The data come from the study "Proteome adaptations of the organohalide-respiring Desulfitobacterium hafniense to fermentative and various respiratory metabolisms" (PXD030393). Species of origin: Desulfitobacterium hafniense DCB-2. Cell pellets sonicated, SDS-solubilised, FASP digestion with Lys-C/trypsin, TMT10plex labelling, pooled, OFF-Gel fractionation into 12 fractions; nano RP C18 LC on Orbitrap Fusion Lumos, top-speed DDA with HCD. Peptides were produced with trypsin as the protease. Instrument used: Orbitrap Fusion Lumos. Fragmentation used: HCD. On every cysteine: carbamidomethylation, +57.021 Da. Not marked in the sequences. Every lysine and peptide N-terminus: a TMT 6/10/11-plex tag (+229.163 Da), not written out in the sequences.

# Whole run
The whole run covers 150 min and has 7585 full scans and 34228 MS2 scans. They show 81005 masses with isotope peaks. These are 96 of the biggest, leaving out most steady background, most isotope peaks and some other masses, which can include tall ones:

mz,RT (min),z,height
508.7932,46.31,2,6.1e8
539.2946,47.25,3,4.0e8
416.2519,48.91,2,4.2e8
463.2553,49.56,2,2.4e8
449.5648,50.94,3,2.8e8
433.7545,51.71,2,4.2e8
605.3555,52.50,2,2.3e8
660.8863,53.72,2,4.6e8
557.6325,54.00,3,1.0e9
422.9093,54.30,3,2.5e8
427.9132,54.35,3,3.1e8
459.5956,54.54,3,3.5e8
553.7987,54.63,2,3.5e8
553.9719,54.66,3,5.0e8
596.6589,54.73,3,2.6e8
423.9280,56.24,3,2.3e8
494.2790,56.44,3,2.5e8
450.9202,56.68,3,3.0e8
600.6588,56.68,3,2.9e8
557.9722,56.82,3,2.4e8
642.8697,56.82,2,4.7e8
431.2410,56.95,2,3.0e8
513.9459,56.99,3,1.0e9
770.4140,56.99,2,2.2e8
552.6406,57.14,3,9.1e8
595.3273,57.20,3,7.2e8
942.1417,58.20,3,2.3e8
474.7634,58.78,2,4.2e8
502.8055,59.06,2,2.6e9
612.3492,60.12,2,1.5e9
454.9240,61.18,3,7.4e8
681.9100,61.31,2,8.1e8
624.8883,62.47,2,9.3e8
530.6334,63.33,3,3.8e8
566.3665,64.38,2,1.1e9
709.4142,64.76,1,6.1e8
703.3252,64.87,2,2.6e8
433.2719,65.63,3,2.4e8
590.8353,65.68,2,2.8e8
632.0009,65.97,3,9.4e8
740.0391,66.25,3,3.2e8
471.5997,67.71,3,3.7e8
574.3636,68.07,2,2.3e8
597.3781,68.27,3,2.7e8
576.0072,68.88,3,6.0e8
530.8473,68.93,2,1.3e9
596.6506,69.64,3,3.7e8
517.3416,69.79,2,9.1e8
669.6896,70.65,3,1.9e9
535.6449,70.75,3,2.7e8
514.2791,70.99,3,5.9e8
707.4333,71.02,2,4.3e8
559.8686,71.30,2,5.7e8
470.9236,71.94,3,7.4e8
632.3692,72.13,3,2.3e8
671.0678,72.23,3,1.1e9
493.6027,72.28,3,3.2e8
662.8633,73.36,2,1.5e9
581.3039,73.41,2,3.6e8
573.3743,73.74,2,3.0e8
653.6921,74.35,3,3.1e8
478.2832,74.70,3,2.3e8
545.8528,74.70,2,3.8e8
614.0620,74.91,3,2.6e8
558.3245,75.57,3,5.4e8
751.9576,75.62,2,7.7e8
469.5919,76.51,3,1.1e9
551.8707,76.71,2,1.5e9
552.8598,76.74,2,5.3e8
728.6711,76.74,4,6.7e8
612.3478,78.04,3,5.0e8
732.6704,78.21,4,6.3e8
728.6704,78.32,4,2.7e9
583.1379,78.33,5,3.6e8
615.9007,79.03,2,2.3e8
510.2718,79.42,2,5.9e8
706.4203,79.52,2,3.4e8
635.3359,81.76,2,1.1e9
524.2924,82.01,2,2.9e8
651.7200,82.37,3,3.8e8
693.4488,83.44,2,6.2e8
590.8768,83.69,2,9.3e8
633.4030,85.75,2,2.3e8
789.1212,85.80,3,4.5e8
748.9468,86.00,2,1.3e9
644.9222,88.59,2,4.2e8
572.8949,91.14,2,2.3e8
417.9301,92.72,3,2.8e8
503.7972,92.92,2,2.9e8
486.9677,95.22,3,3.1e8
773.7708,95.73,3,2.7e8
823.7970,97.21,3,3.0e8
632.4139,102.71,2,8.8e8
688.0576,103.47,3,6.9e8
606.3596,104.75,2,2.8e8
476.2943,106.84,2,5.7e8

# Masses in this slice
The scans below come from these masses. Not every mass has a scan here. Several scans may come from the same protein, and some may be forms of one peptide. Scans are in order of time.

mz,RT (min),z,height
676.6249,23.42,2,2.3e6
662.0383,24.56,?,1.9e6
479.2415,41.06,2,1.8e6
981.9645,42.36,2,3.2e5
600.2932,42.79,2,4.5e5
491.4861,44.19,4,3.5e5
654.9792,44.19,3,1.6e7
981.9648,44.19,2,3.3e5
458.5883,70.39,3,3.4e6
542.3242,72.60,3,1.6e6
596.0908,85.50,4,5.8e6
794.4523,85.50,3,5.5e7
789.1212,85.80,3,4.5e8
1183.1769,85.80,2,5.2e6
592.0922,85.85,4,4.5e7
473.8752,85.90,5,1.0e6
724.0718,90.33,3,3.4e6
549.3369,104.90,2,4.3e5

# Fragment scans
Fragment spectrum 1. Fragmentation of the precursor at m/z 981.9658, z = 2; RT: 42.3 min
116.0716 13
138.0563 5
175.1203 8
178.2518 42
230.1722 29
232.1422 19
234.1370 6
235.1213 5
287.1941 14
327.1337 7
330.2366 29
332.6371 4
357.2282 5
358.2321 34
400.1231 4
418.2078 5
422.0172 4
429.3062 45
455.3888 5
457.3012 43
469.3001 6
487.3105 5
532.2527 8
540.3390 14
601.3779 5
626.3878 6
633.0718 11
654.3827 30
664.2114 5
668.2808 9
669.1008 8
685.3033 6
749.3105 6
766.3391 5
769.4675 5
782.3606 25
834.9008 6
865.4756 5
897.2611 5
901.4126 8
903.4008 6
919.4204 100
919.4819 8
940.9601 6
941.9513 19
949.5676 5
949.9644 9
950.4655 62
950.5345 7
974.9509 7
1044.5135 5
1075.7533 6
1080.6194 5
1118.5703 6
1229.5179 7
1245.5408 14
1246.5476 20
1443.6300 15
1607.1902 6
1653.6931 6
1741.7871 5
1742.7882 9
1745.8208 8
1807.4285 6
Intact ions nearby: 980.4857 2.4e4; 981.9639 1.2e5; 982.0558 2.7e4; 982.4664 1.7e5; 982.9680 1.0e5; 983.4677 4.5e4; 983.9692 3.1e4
Likeliest peptide: GAVM(ox)NPNDHPH(ox)GGGEGR
Confidence: medium, 70%
Source protein: Large ribosomal subunit protein uL2 (rplB, B8G1W9), if the peptide is right
Explained peaks: 175.1203 (y1) | 230.1722 (cleaved tag) | 232.1422 (y2) | 235.1213 (internal HP) | 287.1941 (b1) | 327.1337 (internal PND) | 330.2366 (a2) | 358.2321 (b2) | 418.2078 (y4) | 429.3062 (a3) | 457.3012 (b3) | 532.2527 (y6) | 540.3390 (b4-CH4SO) | 654.3827 (b5-CH4SO) | 668.2808 (y7-NH3) | 685.3033 (y7) | 782.3606 (y8) | 865.4756 (b7-CH4SO) | 901.4126 (y9-H2O) | 919.4204 (y9) | 949.9644 (p-CH4SO(2+)) | 1044.5135 (b8) | 1245.5408 (y12) | 1246.5476 (y12+i)

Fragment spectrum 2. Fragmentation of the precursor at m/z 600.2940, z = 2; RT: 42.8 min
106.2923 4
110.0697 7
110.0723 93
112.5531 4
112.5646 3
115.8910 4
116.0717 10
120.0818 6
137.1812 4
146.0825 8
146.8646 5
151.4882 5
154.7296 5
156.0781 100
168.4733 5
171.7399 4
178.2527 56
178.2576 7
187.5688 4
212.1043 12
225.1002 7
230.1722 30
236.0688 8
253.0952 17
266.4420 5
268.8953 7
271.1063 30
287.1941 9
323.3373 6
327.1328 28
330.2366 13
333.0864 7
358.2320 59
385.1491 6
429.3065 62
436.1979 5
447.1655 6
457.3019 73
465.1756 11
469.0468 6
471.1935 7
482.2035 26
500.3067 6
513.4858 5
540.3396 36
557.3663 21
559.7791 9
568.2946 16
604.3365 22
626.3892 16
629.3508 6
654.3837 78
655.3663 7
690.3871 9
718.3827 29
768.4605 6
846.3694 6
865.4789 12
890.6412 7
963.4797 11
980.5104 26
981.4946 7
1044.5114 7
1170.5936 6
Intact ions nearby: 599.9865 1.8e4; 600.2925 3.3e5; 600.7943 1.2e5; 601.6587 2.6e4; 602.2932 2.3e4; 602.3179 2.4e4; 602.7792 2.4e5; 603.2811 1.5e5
Likeliest peptide: GAVM(ox)NPNDH
Confidence: high, 99%
Source protein: Large ribosomal subunit protein uL2 (rplB, B8G1W9)
Explained peaks: 110.0723 (H immonium) | 156.0781 (y1) | 212.1043 (internal NP) | 230.1722 (cleaved tag) | 253.0952 (y2-H2O) | 271.1063 (y2) | 287.1941 (b1) | 327.1328 (internal PND) | 330.2366 (a2) | 358.2320 (b2) | 385.1491 (y3) | 429.3065 (a3) | 457.3019 (b3) | 465.1756 (y4-NH3) | 482.2035 (y4) | 540.3396 (b4-CH4SO) | 568.2946 (p-CH4SO(2+)) | 604.3365 (b4) | 654.3837 (b5-CH4SO) | 690.3871 (a5) | 718.3827 (b5) | 865.4789 (b7-CH4SO) | 980.5104 (b8-CH4SO) | 1044.5114 (b8)

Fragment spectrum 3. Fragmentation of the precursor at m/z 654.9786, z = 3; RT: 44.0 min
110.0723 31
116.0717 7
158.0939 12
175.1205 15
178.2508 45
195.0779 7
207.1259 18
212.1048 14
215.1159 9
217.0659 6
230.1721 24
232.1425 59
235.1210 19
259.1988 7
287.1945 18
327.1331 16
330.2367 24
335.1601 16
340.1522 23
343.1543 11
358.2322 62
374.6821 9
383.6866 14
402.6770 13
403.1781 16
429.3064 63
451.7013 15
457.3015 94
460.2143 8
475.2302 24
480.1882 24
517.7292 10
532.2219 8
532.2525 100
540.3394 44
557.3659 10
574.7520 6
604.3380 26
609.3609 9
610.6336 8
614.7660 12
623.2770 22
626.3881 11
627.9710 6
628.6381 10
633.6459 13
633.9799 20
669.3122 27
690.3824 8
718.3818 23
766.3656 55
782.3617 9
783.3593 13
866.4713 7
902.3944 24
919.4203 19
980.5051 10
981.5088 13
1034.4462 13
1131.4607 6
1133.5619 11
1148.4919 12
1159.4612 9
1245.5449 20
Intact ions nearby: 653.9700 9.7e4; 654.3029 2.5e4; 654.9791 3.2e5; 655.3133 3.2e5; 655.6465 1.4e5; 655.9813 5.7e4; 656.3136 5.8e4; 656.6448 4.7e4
Compared with scan 2, this peptide measures about 763.34 Da heavier. Recurring here: that scan's b1, b2, b3, b4 and b5. Moved by the same mass: that scan's y1 to 919.4203 (y9 here), y2 to 1034.4462 (y10 here), y3 to 1148.4919 (y11 here), y4 to 1245.5449 (y12 here).
Likeliest peptide: GAVM(ox)NPNDH(ox)PHGGGEGR
Confidence: fairly high, 90%
Source protein: Large ribosomal subunit protein uL2 (rplB, B8G1W9)
Explained peaks: 110.0723 (H immonium) | 158.0939 (y1-NH3) | 175.1205 (y1) | 207.1259 (internal PH-CO) | 212.1048 (internal NP) | 215.1159 (y2-NH3) | 230.1721 (cleaved tag) | 232.1425 (y2) | 235.1210 (internal PH) | 259.1988 (a1) | 287.1945 (b1) | 327.1331 (internal PND) | 330.2367 (a2) | 335.1601 (y7(2+)) | 358.2322 (b2) | 374.6821 (y8-H2O(2+)) | 383.6866 (y8(2+)) | 429.3064 (a3) | 451.7013 (y9-NH3(2+)) | 457.3015 (b3) | 460.2143 (y9(2+)) | 475.2302 (y5) | 480.1882 (internal PNDH(ox)) | 517.7292 (y10(2+)) | 532.2525 (y6) | 540.3394 (b4-CH4SO) | 574.7520 (y11(2+)) | 604.3380 (b4) | 614.7660 (y12-NH3(2+)) | 623.2770 (y12(2+)) | 633.6459 (p-CH4SO(3+)) | 633.9799 (p-CH4SO(3+)+i) | 669.3122 (y7) | 690.3824 (a5) | 718.3818 (b5) | 766.3656 (y8) | 902.3944 (y9-NH3) | 919.4203 (y9) | 980.5051 (b8-CH4SO) | 1034.4462 (y10) | 1131.4607 (y11-NH3) | 1133.5619 (b9-CH4SO) | 1148.4919 (y11) | 1245.5449 (y12)

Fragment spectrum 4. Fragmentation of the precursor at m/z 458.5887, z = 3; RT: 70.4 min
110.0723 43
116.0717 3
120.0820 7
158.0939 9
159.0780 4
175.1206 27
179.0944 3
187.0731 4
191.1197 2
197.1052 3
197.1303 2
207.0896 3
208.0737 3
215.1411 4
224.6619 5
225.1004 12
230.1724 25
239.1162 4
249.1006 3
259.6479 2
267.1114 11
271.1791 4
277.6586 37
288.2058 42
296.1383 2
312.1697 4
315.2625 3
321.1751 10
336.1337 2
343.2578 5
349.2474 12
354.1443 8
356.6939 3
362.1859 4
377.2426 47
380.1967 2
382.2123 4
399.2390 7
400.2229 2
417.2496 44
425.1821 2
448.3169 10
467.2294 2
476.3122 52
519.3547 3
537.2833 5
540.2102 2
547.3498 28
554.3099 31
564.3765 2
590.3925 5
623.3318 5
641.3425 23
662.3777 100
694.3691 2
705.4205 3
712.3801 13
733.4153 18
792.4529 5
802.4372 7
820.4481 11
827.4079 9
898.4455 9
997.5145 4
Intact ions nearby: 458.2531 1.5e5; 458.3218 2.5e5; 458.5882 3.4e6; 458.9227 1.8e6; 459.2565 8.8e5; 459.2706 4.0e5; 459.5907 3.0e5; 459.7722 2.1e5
Likeliest peptide: FVADASHELR
Confidence: high, 99%
Source protein: histidine kinase (Dhaf_1006, B8FYH9)
Explained peaks: 110.0723 (H immonium) | 120.0820 (F immonium) | 158.0939 (y1-NH3) | 159.0780 (internal AS) | 175.1206 (y1) | 187.0731 (internal AD) | 197.1052 (internal SH-CO) | 207.0896 (internal SH-H2O) | 225.1004 (internal SH) | 230.1724 (cleaved tag) | 239.1162 (internal HE-CO) | 249.1006 (internal HE-H2O) | 267.1114 (internal HE) | 271.1791 (y2-NH3) | 277.6586 (y4(2+)) | 288.2058 (y2) | 296.1383 (internal ASH) | 312.1697 (y5-H2O(2+)) | 321.1751 (y5(2+)) | 336.1337 (internal SHE-H2O) | 349.2474 (a1) | 354.1443 (internal SHE) | 356.6939 (y6(2+)) | 362.1859 (internal HEL-H2O) | 377.2426 (b1) | 380.1967 (internal HEL) | 399.2390 (y3-H2O) | 400.2229 (y3-NH3) | 417.2496 (y3) | 425.1821 (internal ASHE) | 448.3169 (a2) | 467.2294 (internal SHEL) | 476.3122 (b2) | 519.3547 (a3) | 537.2833 (y4-NH3) | 547.3498 (b3) | 554.3099 (y4) | 623.3318 (y5-H2O) | 641.3425 (y5) | 662.3777 (b4) | 694.3691 (y6-H2O) | 705.4205 (a5) | 712.3801 (y6) | 733.4153 (b5) | 792.4529 (a6) | 802.4372 (b6-H2O) | 820.4481 (b6) | 827.4079 (y7) | 898.4455 (y8) | 997.5145 (y9)

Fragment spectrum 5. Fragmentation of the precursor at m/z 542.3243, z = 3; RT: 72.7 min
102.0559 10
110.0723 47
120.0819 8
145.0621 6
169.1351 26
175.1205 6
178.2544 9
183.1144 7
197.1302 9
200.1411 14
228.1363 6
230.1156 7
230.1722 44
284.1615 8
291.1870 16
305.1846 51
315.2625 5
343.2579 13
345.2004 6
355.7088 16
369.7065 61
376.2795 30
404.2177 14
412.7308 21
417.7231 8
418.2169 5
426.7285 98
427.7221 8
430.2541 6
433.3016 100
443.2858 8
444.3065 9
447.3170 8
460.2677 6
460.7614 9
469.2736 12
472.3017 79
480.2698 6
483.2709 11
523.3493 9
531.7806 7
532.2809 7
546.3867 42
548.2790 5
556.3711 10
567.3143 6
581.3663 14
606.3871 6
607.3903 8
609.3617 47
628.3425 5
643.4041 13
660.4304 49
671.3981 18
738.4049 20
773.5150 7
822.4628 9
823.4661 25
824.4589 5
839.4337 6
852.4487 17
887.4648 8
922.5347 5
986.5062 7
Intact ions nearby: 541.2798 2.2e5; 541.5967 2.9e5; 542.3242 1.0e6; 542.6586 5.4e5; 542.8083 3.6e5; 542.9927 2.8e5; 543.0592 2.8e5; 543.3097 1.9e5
Likeliest peptide: LEHENINIGK
Confidence: high, 99%
Source protein: Large ribosomal subunit protein uL2 (rplB, B8G1W9)
Explained peaks: 102.0559 (E immonium) | 110.0723 (H immonium) | 200.1411 (internal NI-CO) | 228.1363 (internal NI) | 230.1722 (cleaved tag) | 305.1846 (b3(2+)) | 315.2625 (a1) | 343.2579 (b1) | 369.7065 (b4(2+)) | 376.2795 (y1) | 417.7231 (b5-H2O(2+)) | 418.2169 (b5-NH3(2+)) | 426.7285 (b5(2+)) | 433.3016 (y2) | 444.3065 (a2) | 472.3017 (b2) | 483.2709 (b6(2+)) | 531.7806 (b7-NH3(2+)) | 532.2809 (b7-NH3(2+)+i) | 546.3867 (y3) | 581.3663 (a3) | 609.3617 (b3) | 643.4041 (y4-NH3) | 660.4304 (y4) | 738.4049 (b4) | 773.5150 (y5) | 824.4589 (a5) | 852.4487 (b5)

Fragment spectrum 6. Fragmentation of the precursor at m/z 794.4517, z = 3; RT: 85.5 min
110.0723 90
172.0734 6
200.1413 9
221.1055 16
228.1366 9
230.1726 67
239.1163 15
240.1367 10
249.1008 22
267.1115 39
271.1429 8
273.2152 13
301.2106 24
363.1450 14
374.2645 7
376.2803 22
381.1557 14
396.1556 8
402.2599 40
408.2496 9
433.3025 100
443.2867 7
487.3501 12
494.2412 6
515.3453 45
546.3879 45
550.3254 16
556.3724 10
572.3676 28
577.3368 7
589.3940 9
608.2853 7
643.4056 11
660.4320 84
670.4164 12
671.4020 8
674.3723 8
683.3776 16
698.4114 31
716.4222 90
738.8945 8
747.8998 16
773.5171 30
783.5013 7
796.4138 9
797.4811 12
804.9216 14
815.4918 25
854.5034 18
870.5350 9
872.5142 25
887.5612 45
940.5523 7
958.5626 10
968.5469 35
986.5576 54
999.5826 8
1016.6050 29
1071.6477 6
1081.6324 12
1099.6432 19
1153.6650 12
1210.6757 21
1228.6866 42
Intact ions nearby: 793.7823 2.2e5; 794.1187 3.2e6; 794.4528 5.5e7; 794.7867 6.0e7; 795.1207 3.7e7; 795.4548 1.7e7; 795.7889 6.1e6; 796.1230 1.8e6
Likeliest peptide: no confident match

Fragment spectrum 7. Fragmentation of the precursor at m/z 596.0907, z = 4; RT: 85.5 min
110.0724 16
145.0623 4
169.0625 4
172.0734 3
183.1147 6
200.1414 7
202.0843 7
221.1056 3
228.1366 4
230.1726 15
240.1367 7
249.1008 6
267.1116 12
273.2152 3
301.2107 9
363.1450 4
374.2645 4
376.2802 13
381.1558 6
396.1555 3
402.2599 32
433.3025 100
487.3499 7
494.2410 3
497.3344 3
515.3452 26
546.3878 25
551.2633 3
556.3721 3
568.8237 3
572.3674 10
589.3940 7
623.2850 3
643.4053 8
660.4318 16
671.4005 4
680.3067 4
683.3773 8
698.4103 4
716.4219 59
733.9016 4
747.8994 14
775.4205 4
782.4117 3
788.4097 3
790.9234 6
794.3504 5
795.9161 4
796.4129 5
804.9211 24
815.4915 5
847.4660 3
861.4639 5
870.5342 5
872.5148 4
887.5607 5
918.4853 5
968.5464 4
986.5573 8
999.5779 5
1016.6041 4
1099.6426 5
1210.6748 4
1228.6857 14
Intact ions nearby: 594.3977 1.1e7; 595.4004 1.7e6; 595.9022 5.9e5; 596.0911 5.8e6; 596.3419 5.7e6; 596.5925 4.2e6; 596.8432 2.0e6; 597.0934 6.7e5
Likeliest peptide: unidentified

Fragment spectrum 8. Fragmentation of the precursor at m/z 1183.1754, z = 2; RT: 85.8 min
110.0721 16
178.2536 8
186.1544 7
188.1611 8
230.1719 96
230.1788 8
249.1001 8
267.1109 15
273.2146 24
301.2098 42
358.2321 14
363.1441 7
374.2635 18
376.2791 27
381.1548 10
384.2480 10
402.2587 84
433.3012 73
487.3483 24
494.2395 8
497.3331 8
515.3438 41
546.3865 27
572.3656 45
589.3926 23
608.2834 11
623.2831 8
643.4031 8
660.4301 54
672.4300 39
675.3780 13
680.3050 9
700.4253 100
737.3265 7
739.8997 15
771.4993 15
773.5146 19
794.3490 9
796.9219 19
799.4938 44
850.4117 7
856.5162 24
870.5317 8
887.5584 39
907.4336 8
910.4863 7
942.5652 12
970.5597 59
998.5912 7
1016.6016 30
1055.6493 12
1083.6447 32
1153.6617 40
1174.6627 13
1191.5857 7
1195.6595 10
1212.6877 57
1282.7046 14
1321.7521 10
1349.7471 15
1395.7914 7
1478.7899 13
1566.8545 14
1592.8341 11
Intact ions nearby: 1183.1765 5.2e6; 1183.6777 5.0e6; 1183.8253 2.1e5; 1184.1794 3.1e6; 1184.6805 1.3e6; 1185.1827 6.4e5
Relative to scan 5, this peptide measures about 740.39 Da heavier. Recurring here: that scan's y1, y2, y3, y4 and y5. Moved by the same mass, divided by the ion's charge: that scan's b1 to 1083.6447 (b9 here), b2 to 1212.6877 (b10 here), b3 to 1349.7471 (b11 here), b3(2+) to 675.3780 (b11(2+) here), b4 to 1478.7899 (b12 here).
Likeliest peptide: ATIGQVGNLEHENINIGK
Confidence: high, 99%
Source protein: Large ribosomal subunit protein uL2 (rplB, B8G1W9)
Explained peaks: 110.0721 (H immonium) | 230.1719 (cleaved tag) | 249.1001 (internal EH-H2O) | 267.1109 (internal EH) | 273.2146 (a1) | 301.2098 (b1) | 363.1441 (internal HEN-H2O) | 374.2635 (a2) | 376.2791 (y1) | 381.1548 (internal HEN) | 384.2480 (b2-H2O) | 402.2587 (b2) | 433.3012 (y2) | 487.3483 (a3) | 494.2395 (internal NLEH) | 497.3331 (b3-H2O) | 515.3438 (b3) | 546.3865 (y3) | 572.3656 (b4) | 643.4031 (y4-NH3) | 660.4301 (y4) | 672.4300 (a5) | 675.3780 (b11(2+)) | 700.4253 (b5) | 739.8997 (b12(2+)) | 771.4993 (a6) | 773.5146 (y5) | 796.9219 (b13(2+)) | 799.4938 (b6) | 856.5162 (b7) | 870.5317 (y6-NH3) | 887.5584 (y6) | 910.4863 (b15(2+)) | 942.5652 (a8) | 970.5597 (b8) | 998.5912 (y7-H2O) | 1016.6016 (y7) | 1055.6493 (a9) | 1083.6447 (b9) | 1153.6617 (y8) | 1174.6627 (p-NH3(2+)) | 1195.6595 (b10-NH3) | 1212.6877 (b10) | 1282.7046 (y9) | 1321.7521 (a11) | 1349.7471 (b11) | 1395.7914 (y10) | 1478.7899 (b12) | 1566.8545 (y12) | 1592.8341 (b13)

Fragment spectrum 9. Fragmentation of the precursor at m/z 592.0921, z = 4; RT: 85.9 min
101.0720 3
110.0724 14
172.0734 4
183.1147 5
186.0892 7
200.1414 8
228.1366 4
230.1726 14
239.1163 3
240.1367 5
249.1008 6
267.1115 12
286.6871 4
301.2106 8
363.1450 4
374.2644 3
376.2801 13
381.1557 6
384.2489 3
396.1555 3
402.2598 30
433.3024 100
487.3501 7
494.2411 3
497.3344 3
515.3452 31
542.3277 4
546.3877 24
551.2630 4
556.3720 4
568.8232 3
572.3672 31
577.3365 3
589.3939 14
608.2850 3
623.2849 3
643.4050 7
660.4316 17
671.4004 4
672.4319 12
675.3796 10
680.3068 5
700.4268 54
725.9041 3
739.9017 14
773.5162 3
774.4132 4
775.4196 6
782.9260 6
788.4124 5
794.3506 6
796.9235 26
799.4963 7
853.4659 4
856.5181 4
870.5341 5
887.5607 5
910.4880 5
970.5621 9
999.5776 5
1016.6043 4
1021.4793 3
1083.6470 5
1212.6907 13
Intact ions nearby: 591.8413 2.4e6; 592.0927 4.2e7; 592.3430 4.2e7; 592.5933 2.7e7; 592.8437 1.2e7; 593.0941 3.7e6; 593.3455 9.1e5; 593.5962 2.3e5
Same neutral mass as scan 8, in a different charge state and at about the same time. The peaks in common include scan 8's b15(2+), y1, y2, y3, y4, y5, y6 and y7.
Likeliest peptide: ATIGQVGNLEHENINIGK
Confidence: high, 99%
Source protein: Large ribosomal subunit protein uL2 (rplB, B8G1W9)
Explained peaks: 101.0720 (Q immonium) | 110.0724 (H immonium) | 172.0734 (internal GN) | 186.0892 (internal GQ) | 200.1414 (internal QV-CO) | 228.1366 (internal QV) | 230.1726 (cleaved tag) | 239.1163 (internal EH-CO) | 249.1008 (internal EH-H2O) | 267.1115 (internal EH) | 301.2106 (b1) | 363.1450 (internal HEN-H2O) | 374.2644 (a2) | 376.2801 (y1) | 381.1557 (internal HEN) | 384.2489 (b2-H2O) | 396.1555 (internal EHE) | 402.2598 (b2) | 433.3024 (y2) | 487.3501 (a3) | 494.2411 (internal NLEH) | 497.3344 (b3-H2O) | 515.3452 (b3) | 546.3877 (y3) | 568.8232 (y8-NH3(2+)) | 572.3672 (b4) | 577.3365 (y8(2+)) | 643.4050 (y4-NH3) | 660.4316 (y4) | 672.4319 (a5) | 675.3796 (b11(2+)) | 700.4268 (b5) | 739.9017 (b12(2+)) | 773.5162 (y5) | 775.4196 (y12-NH3(2+)) | 788.4124 (b13-NH3(2+)) | 796.9235 (b13(2+)) | 799.4963 (b6) | 853.4659 (b14(2+)) | 856.5181 (b7) | 870.5341 (y6-NH3) | 887.5607 (y6) | 910.4880 (b15(2+)) | 970.5621 (b8) | 999.5776 (y7-NH3) | 1016.6043 (y7) | 1083.6470 (b9) | 1212.6907 (b10)

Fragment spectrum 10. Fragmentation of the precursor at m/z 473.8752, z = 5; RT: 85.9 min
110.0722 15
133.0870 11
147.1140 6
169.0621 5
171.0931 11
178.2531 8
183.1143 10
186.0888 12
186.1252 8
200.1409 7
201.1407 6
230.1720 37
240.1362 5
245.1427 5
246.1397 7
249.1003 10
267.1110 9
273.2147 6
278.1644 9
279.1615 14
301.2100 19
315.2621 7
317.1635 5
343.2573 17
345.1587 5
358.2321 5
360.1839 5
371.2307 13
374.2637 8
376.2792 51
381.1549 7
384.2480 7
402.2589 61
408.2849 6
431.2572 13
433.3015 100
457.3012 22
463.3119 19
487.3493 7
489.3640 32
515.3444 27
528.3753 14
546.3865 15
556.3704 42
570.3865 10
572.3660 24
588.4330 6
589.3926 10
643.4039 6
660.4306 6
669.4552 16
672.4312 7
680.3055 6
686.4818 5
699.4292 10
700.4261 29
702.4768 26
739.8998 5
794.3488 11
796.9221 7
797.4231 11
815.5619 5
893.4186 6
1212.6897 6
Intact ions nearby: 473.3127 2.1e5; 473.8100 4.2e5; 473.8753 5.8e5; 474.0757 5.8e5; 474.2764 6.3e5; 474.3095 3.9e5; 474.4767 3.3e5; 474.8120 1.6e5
Same neutral mass as scan 9, at another charge and at about the same time. Shared peaks include that scan's b5, b10, b12(2+), b13(2+), y1, y2, y3 and y4.
Likeliest peptide: ATIGQVGNLEHENINIGK
Confidence: high, 99%
Source protein: Large ribosomal subunit protein uL2 (rplB, B8G1W9)
Explained peaks: 110.0722 (H immonium) | 186.0888 (internal GQ) | 230.1720 (cleaved tag) | 249.1003 (internal EH-H2O) | 267.1110 (internal EH) | 273.2147 (a1) | 301.2100 (b1) | 374.2637 (a2) | 376.2792 (y1) | 381.1549 (internal HEN) | 384.2480 (b2-H2O) | 402.2589 (b2) | 433.3015 (y2) | 487.3493 (a3) | 515.3444 (b3) | 528.3753 (y3-H2O) | 546.3865 (y3) | 572.3660 (b4) | 643.4039 (y4-NH3) | 660.4306 (y4) | 672.4312 (a5) | 700.4261 (b5) | 739.8998 (b12(2+)) | 796.9221 (b13(2+)) | 797.4231 (b13(2+)+i) | 1212.6897 (b10)

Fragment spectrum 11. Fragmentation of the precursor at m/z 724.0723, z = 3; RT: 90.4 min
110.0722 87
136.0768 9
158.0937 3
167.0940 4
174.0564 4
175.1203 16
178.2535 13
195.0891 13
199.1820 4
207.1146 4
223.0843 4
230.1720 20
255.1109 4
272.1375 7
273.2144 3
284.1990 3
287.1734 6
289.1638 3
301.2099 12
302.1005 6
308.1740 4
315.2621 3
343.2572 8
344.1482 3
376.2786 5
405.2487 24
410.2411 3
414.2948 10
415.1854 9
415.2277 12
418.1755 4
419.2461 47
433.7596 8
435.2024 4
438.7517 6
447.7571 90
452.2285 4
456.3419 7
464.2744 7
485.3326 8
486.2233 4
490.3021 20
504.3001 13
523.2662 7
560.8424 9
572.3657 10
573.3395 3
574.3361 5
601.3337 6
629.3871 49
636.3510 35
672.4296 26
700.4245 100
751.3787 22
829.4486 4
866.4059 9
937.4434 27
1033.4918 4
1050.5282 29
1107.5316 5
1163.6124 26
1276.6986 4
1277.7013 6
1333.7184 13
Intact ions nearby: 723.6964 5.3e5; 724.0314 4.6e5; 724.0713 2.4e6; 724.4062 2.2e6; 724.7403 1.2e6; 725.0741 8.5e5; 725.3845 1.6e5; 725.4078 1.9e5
Likeliest peptide: AIASGAHGILIADDIAYNR
Confidence: high, 99%
Source protein: Uroporphyrinogen-III decarboxylase-like protein (Dhaf_1138, B8FZX4)
Explained peaks: 110.0722 (H immonium) | 136.0768 (Y immonium) | 158.0937 (y1-NH3) | 167.0940 (internal HG-CO) | 175.1203 (y1) | 195.0891 (internal HG) | 230.1720 (cleaved tag) | 272.1375 (y2-NH3) | 273.2144 (a1) | 284.1990 (internal GIL) | 289.1638 (y2) | 301.2099 (b1) | 302.1005 (internal ADD) | 308.1740 (internal HGI) | 344.1482 (internal DDI) | 410.2411 (b7-H2O(2+)) | 414.2948 (b2) | 415.1854 (internal IADD) | 419.2461 (b7(2+)) | 435.2024 (y3-NH3) | 438.7517 (b8-H2O(2+)) | 447.7571 (b8(2+)) | 452.2285 (y3) | 485.3326 (b3) | 504.3001 (b9(2+)) | 523.2662 (y4) | 560.8424 (b10(2+)) | 572.3657 (b4) | 629.3871 (b5) | 636.3510 (y5) | 672.4296 (a6) | 700.4245 (b6) | 751.3787 (y6) | 866.4059 (y7) | 937.4434 (y8) | 1050.5282 (y9) | 1163.6124 (y10) | 1276.6986 (y11) | 1277.7013 (y11+i) | 1333.7184 (y12)

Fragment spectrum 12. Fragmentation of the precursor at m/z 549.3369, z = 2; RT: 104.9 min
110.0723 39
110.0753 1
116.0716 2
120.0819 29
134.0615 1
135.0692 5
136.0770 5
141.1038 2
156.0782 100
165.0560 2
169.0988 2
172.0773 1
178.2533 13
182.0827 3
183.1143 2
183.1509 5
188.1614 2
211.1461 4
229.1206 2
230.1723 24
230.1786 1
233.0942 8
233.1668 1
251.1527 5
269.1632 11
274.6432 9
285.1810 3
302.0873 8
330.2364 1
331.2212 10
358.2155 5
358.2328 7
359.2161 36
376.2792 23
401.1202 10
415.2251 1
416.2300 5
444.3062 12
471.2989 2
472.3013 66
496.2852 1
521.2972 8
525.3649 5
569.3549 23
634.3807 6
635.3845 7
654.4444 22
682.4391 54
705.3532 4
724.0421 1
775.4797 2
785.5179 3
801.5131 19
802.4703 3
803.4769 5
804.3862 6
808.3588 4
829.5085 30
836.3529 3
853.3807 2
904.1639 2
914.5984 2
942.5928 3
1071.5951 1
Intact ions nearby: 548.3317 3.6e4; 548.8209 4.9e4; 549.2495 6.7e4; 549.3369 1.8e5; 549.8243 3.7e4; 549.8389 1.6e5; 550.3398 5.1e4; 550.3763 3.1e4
Likeliest peptide: ELPIFLH
Confidence: high, 98%
Source protein: Uroporphyrinogen-III decarboxylase-like protein (Dhaf_1138, B8FZX4)
Explained peaks: 110.0723 (H immonium) | 120.0819 (F immonium) | 156.0782 (y1) | 183.1509 (internal LP-CO) | 211.1461 (internal LP) | 230.1723 (cleaved tag) | 251.1527 (y2-H2O) | 269.1632 (y2) | 331.2212 (a1) | 358.2155 (internal PIF) | 359.2161 (b1) | 416.2300 (y3) | 444.3062 (a2) | 471.2989 (internal LPIF) | 472.3013 (b2) | 569.3549 (b3) | 654.4444 (a4) | 682.4391 (b4) | 801.5131 (a5) | 829.5085 (b5) | 914.5984 (a6) | 942.5928 (b6)

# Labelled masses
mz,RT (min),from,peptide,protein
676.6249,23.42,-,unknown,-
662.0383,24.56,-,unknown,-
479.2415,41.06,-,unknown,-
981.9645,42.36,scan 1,GAVM(ox)NPNDHPH(ox)GGGEGR (uncertain),"rplB, if the peptide is right"
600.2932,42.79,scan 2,GAVM(ox)NPNDH,rplB
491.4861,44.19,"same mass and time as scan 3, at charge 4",GAVM(ox)NPNDH(ox)PHGGGEGR,rplB
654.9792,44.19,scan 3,GAVM(ox)NPNDH(ox)PHGGGEGR,rplB
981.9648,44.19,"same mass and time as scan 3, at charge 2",GAVM(ox)NPNDH(ox)PHGGGEGR,rplB
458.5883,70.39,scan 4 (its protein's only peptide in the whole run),FVADASHELR,histidine kinase (B8FYH9) (rests on one peptide)
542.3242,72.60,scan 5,LEHENINIGK,rplB
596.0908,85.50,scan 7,unknown,-
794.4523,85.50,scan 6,unknown,-
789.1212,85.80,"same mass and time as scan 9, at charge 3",ATIGQVGNLEHENINIGK,rplB
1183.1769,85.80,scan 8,ATIGQVGNLEHENINIGK,rplB
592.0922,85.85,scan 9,ATIGQVGNLEHENINIGK,rplB
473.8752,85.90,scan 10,ATIGQVGNLEHENINIGK,rplB
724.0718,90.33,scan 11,AIASGAHGILIADDIAYNR,Uroporphyrinogen-III decarboxylase-like protein (B8FZX4)
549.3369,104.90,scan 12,ELPIFLH,Uroporphyrinogen-III decarboxylase-like protein (B8FZX4)

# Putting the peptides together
- Scans 2, 3, 5, 8, 9 and 10: 4 peptides of Large ribosomal subunit protein uL2 (rplB, B8G1W9). These scans cover residues 190-207 and 222-238 of its 276 residues. Scan 1 may belong here too.
- Scans 11 and 12: 2 peptides of Uroporphyrinogen-III decarboxylase-like protein (Dhaf_1138, B8FZX4). These scans cover residues 140-158 and 193-199 of its 301 residues.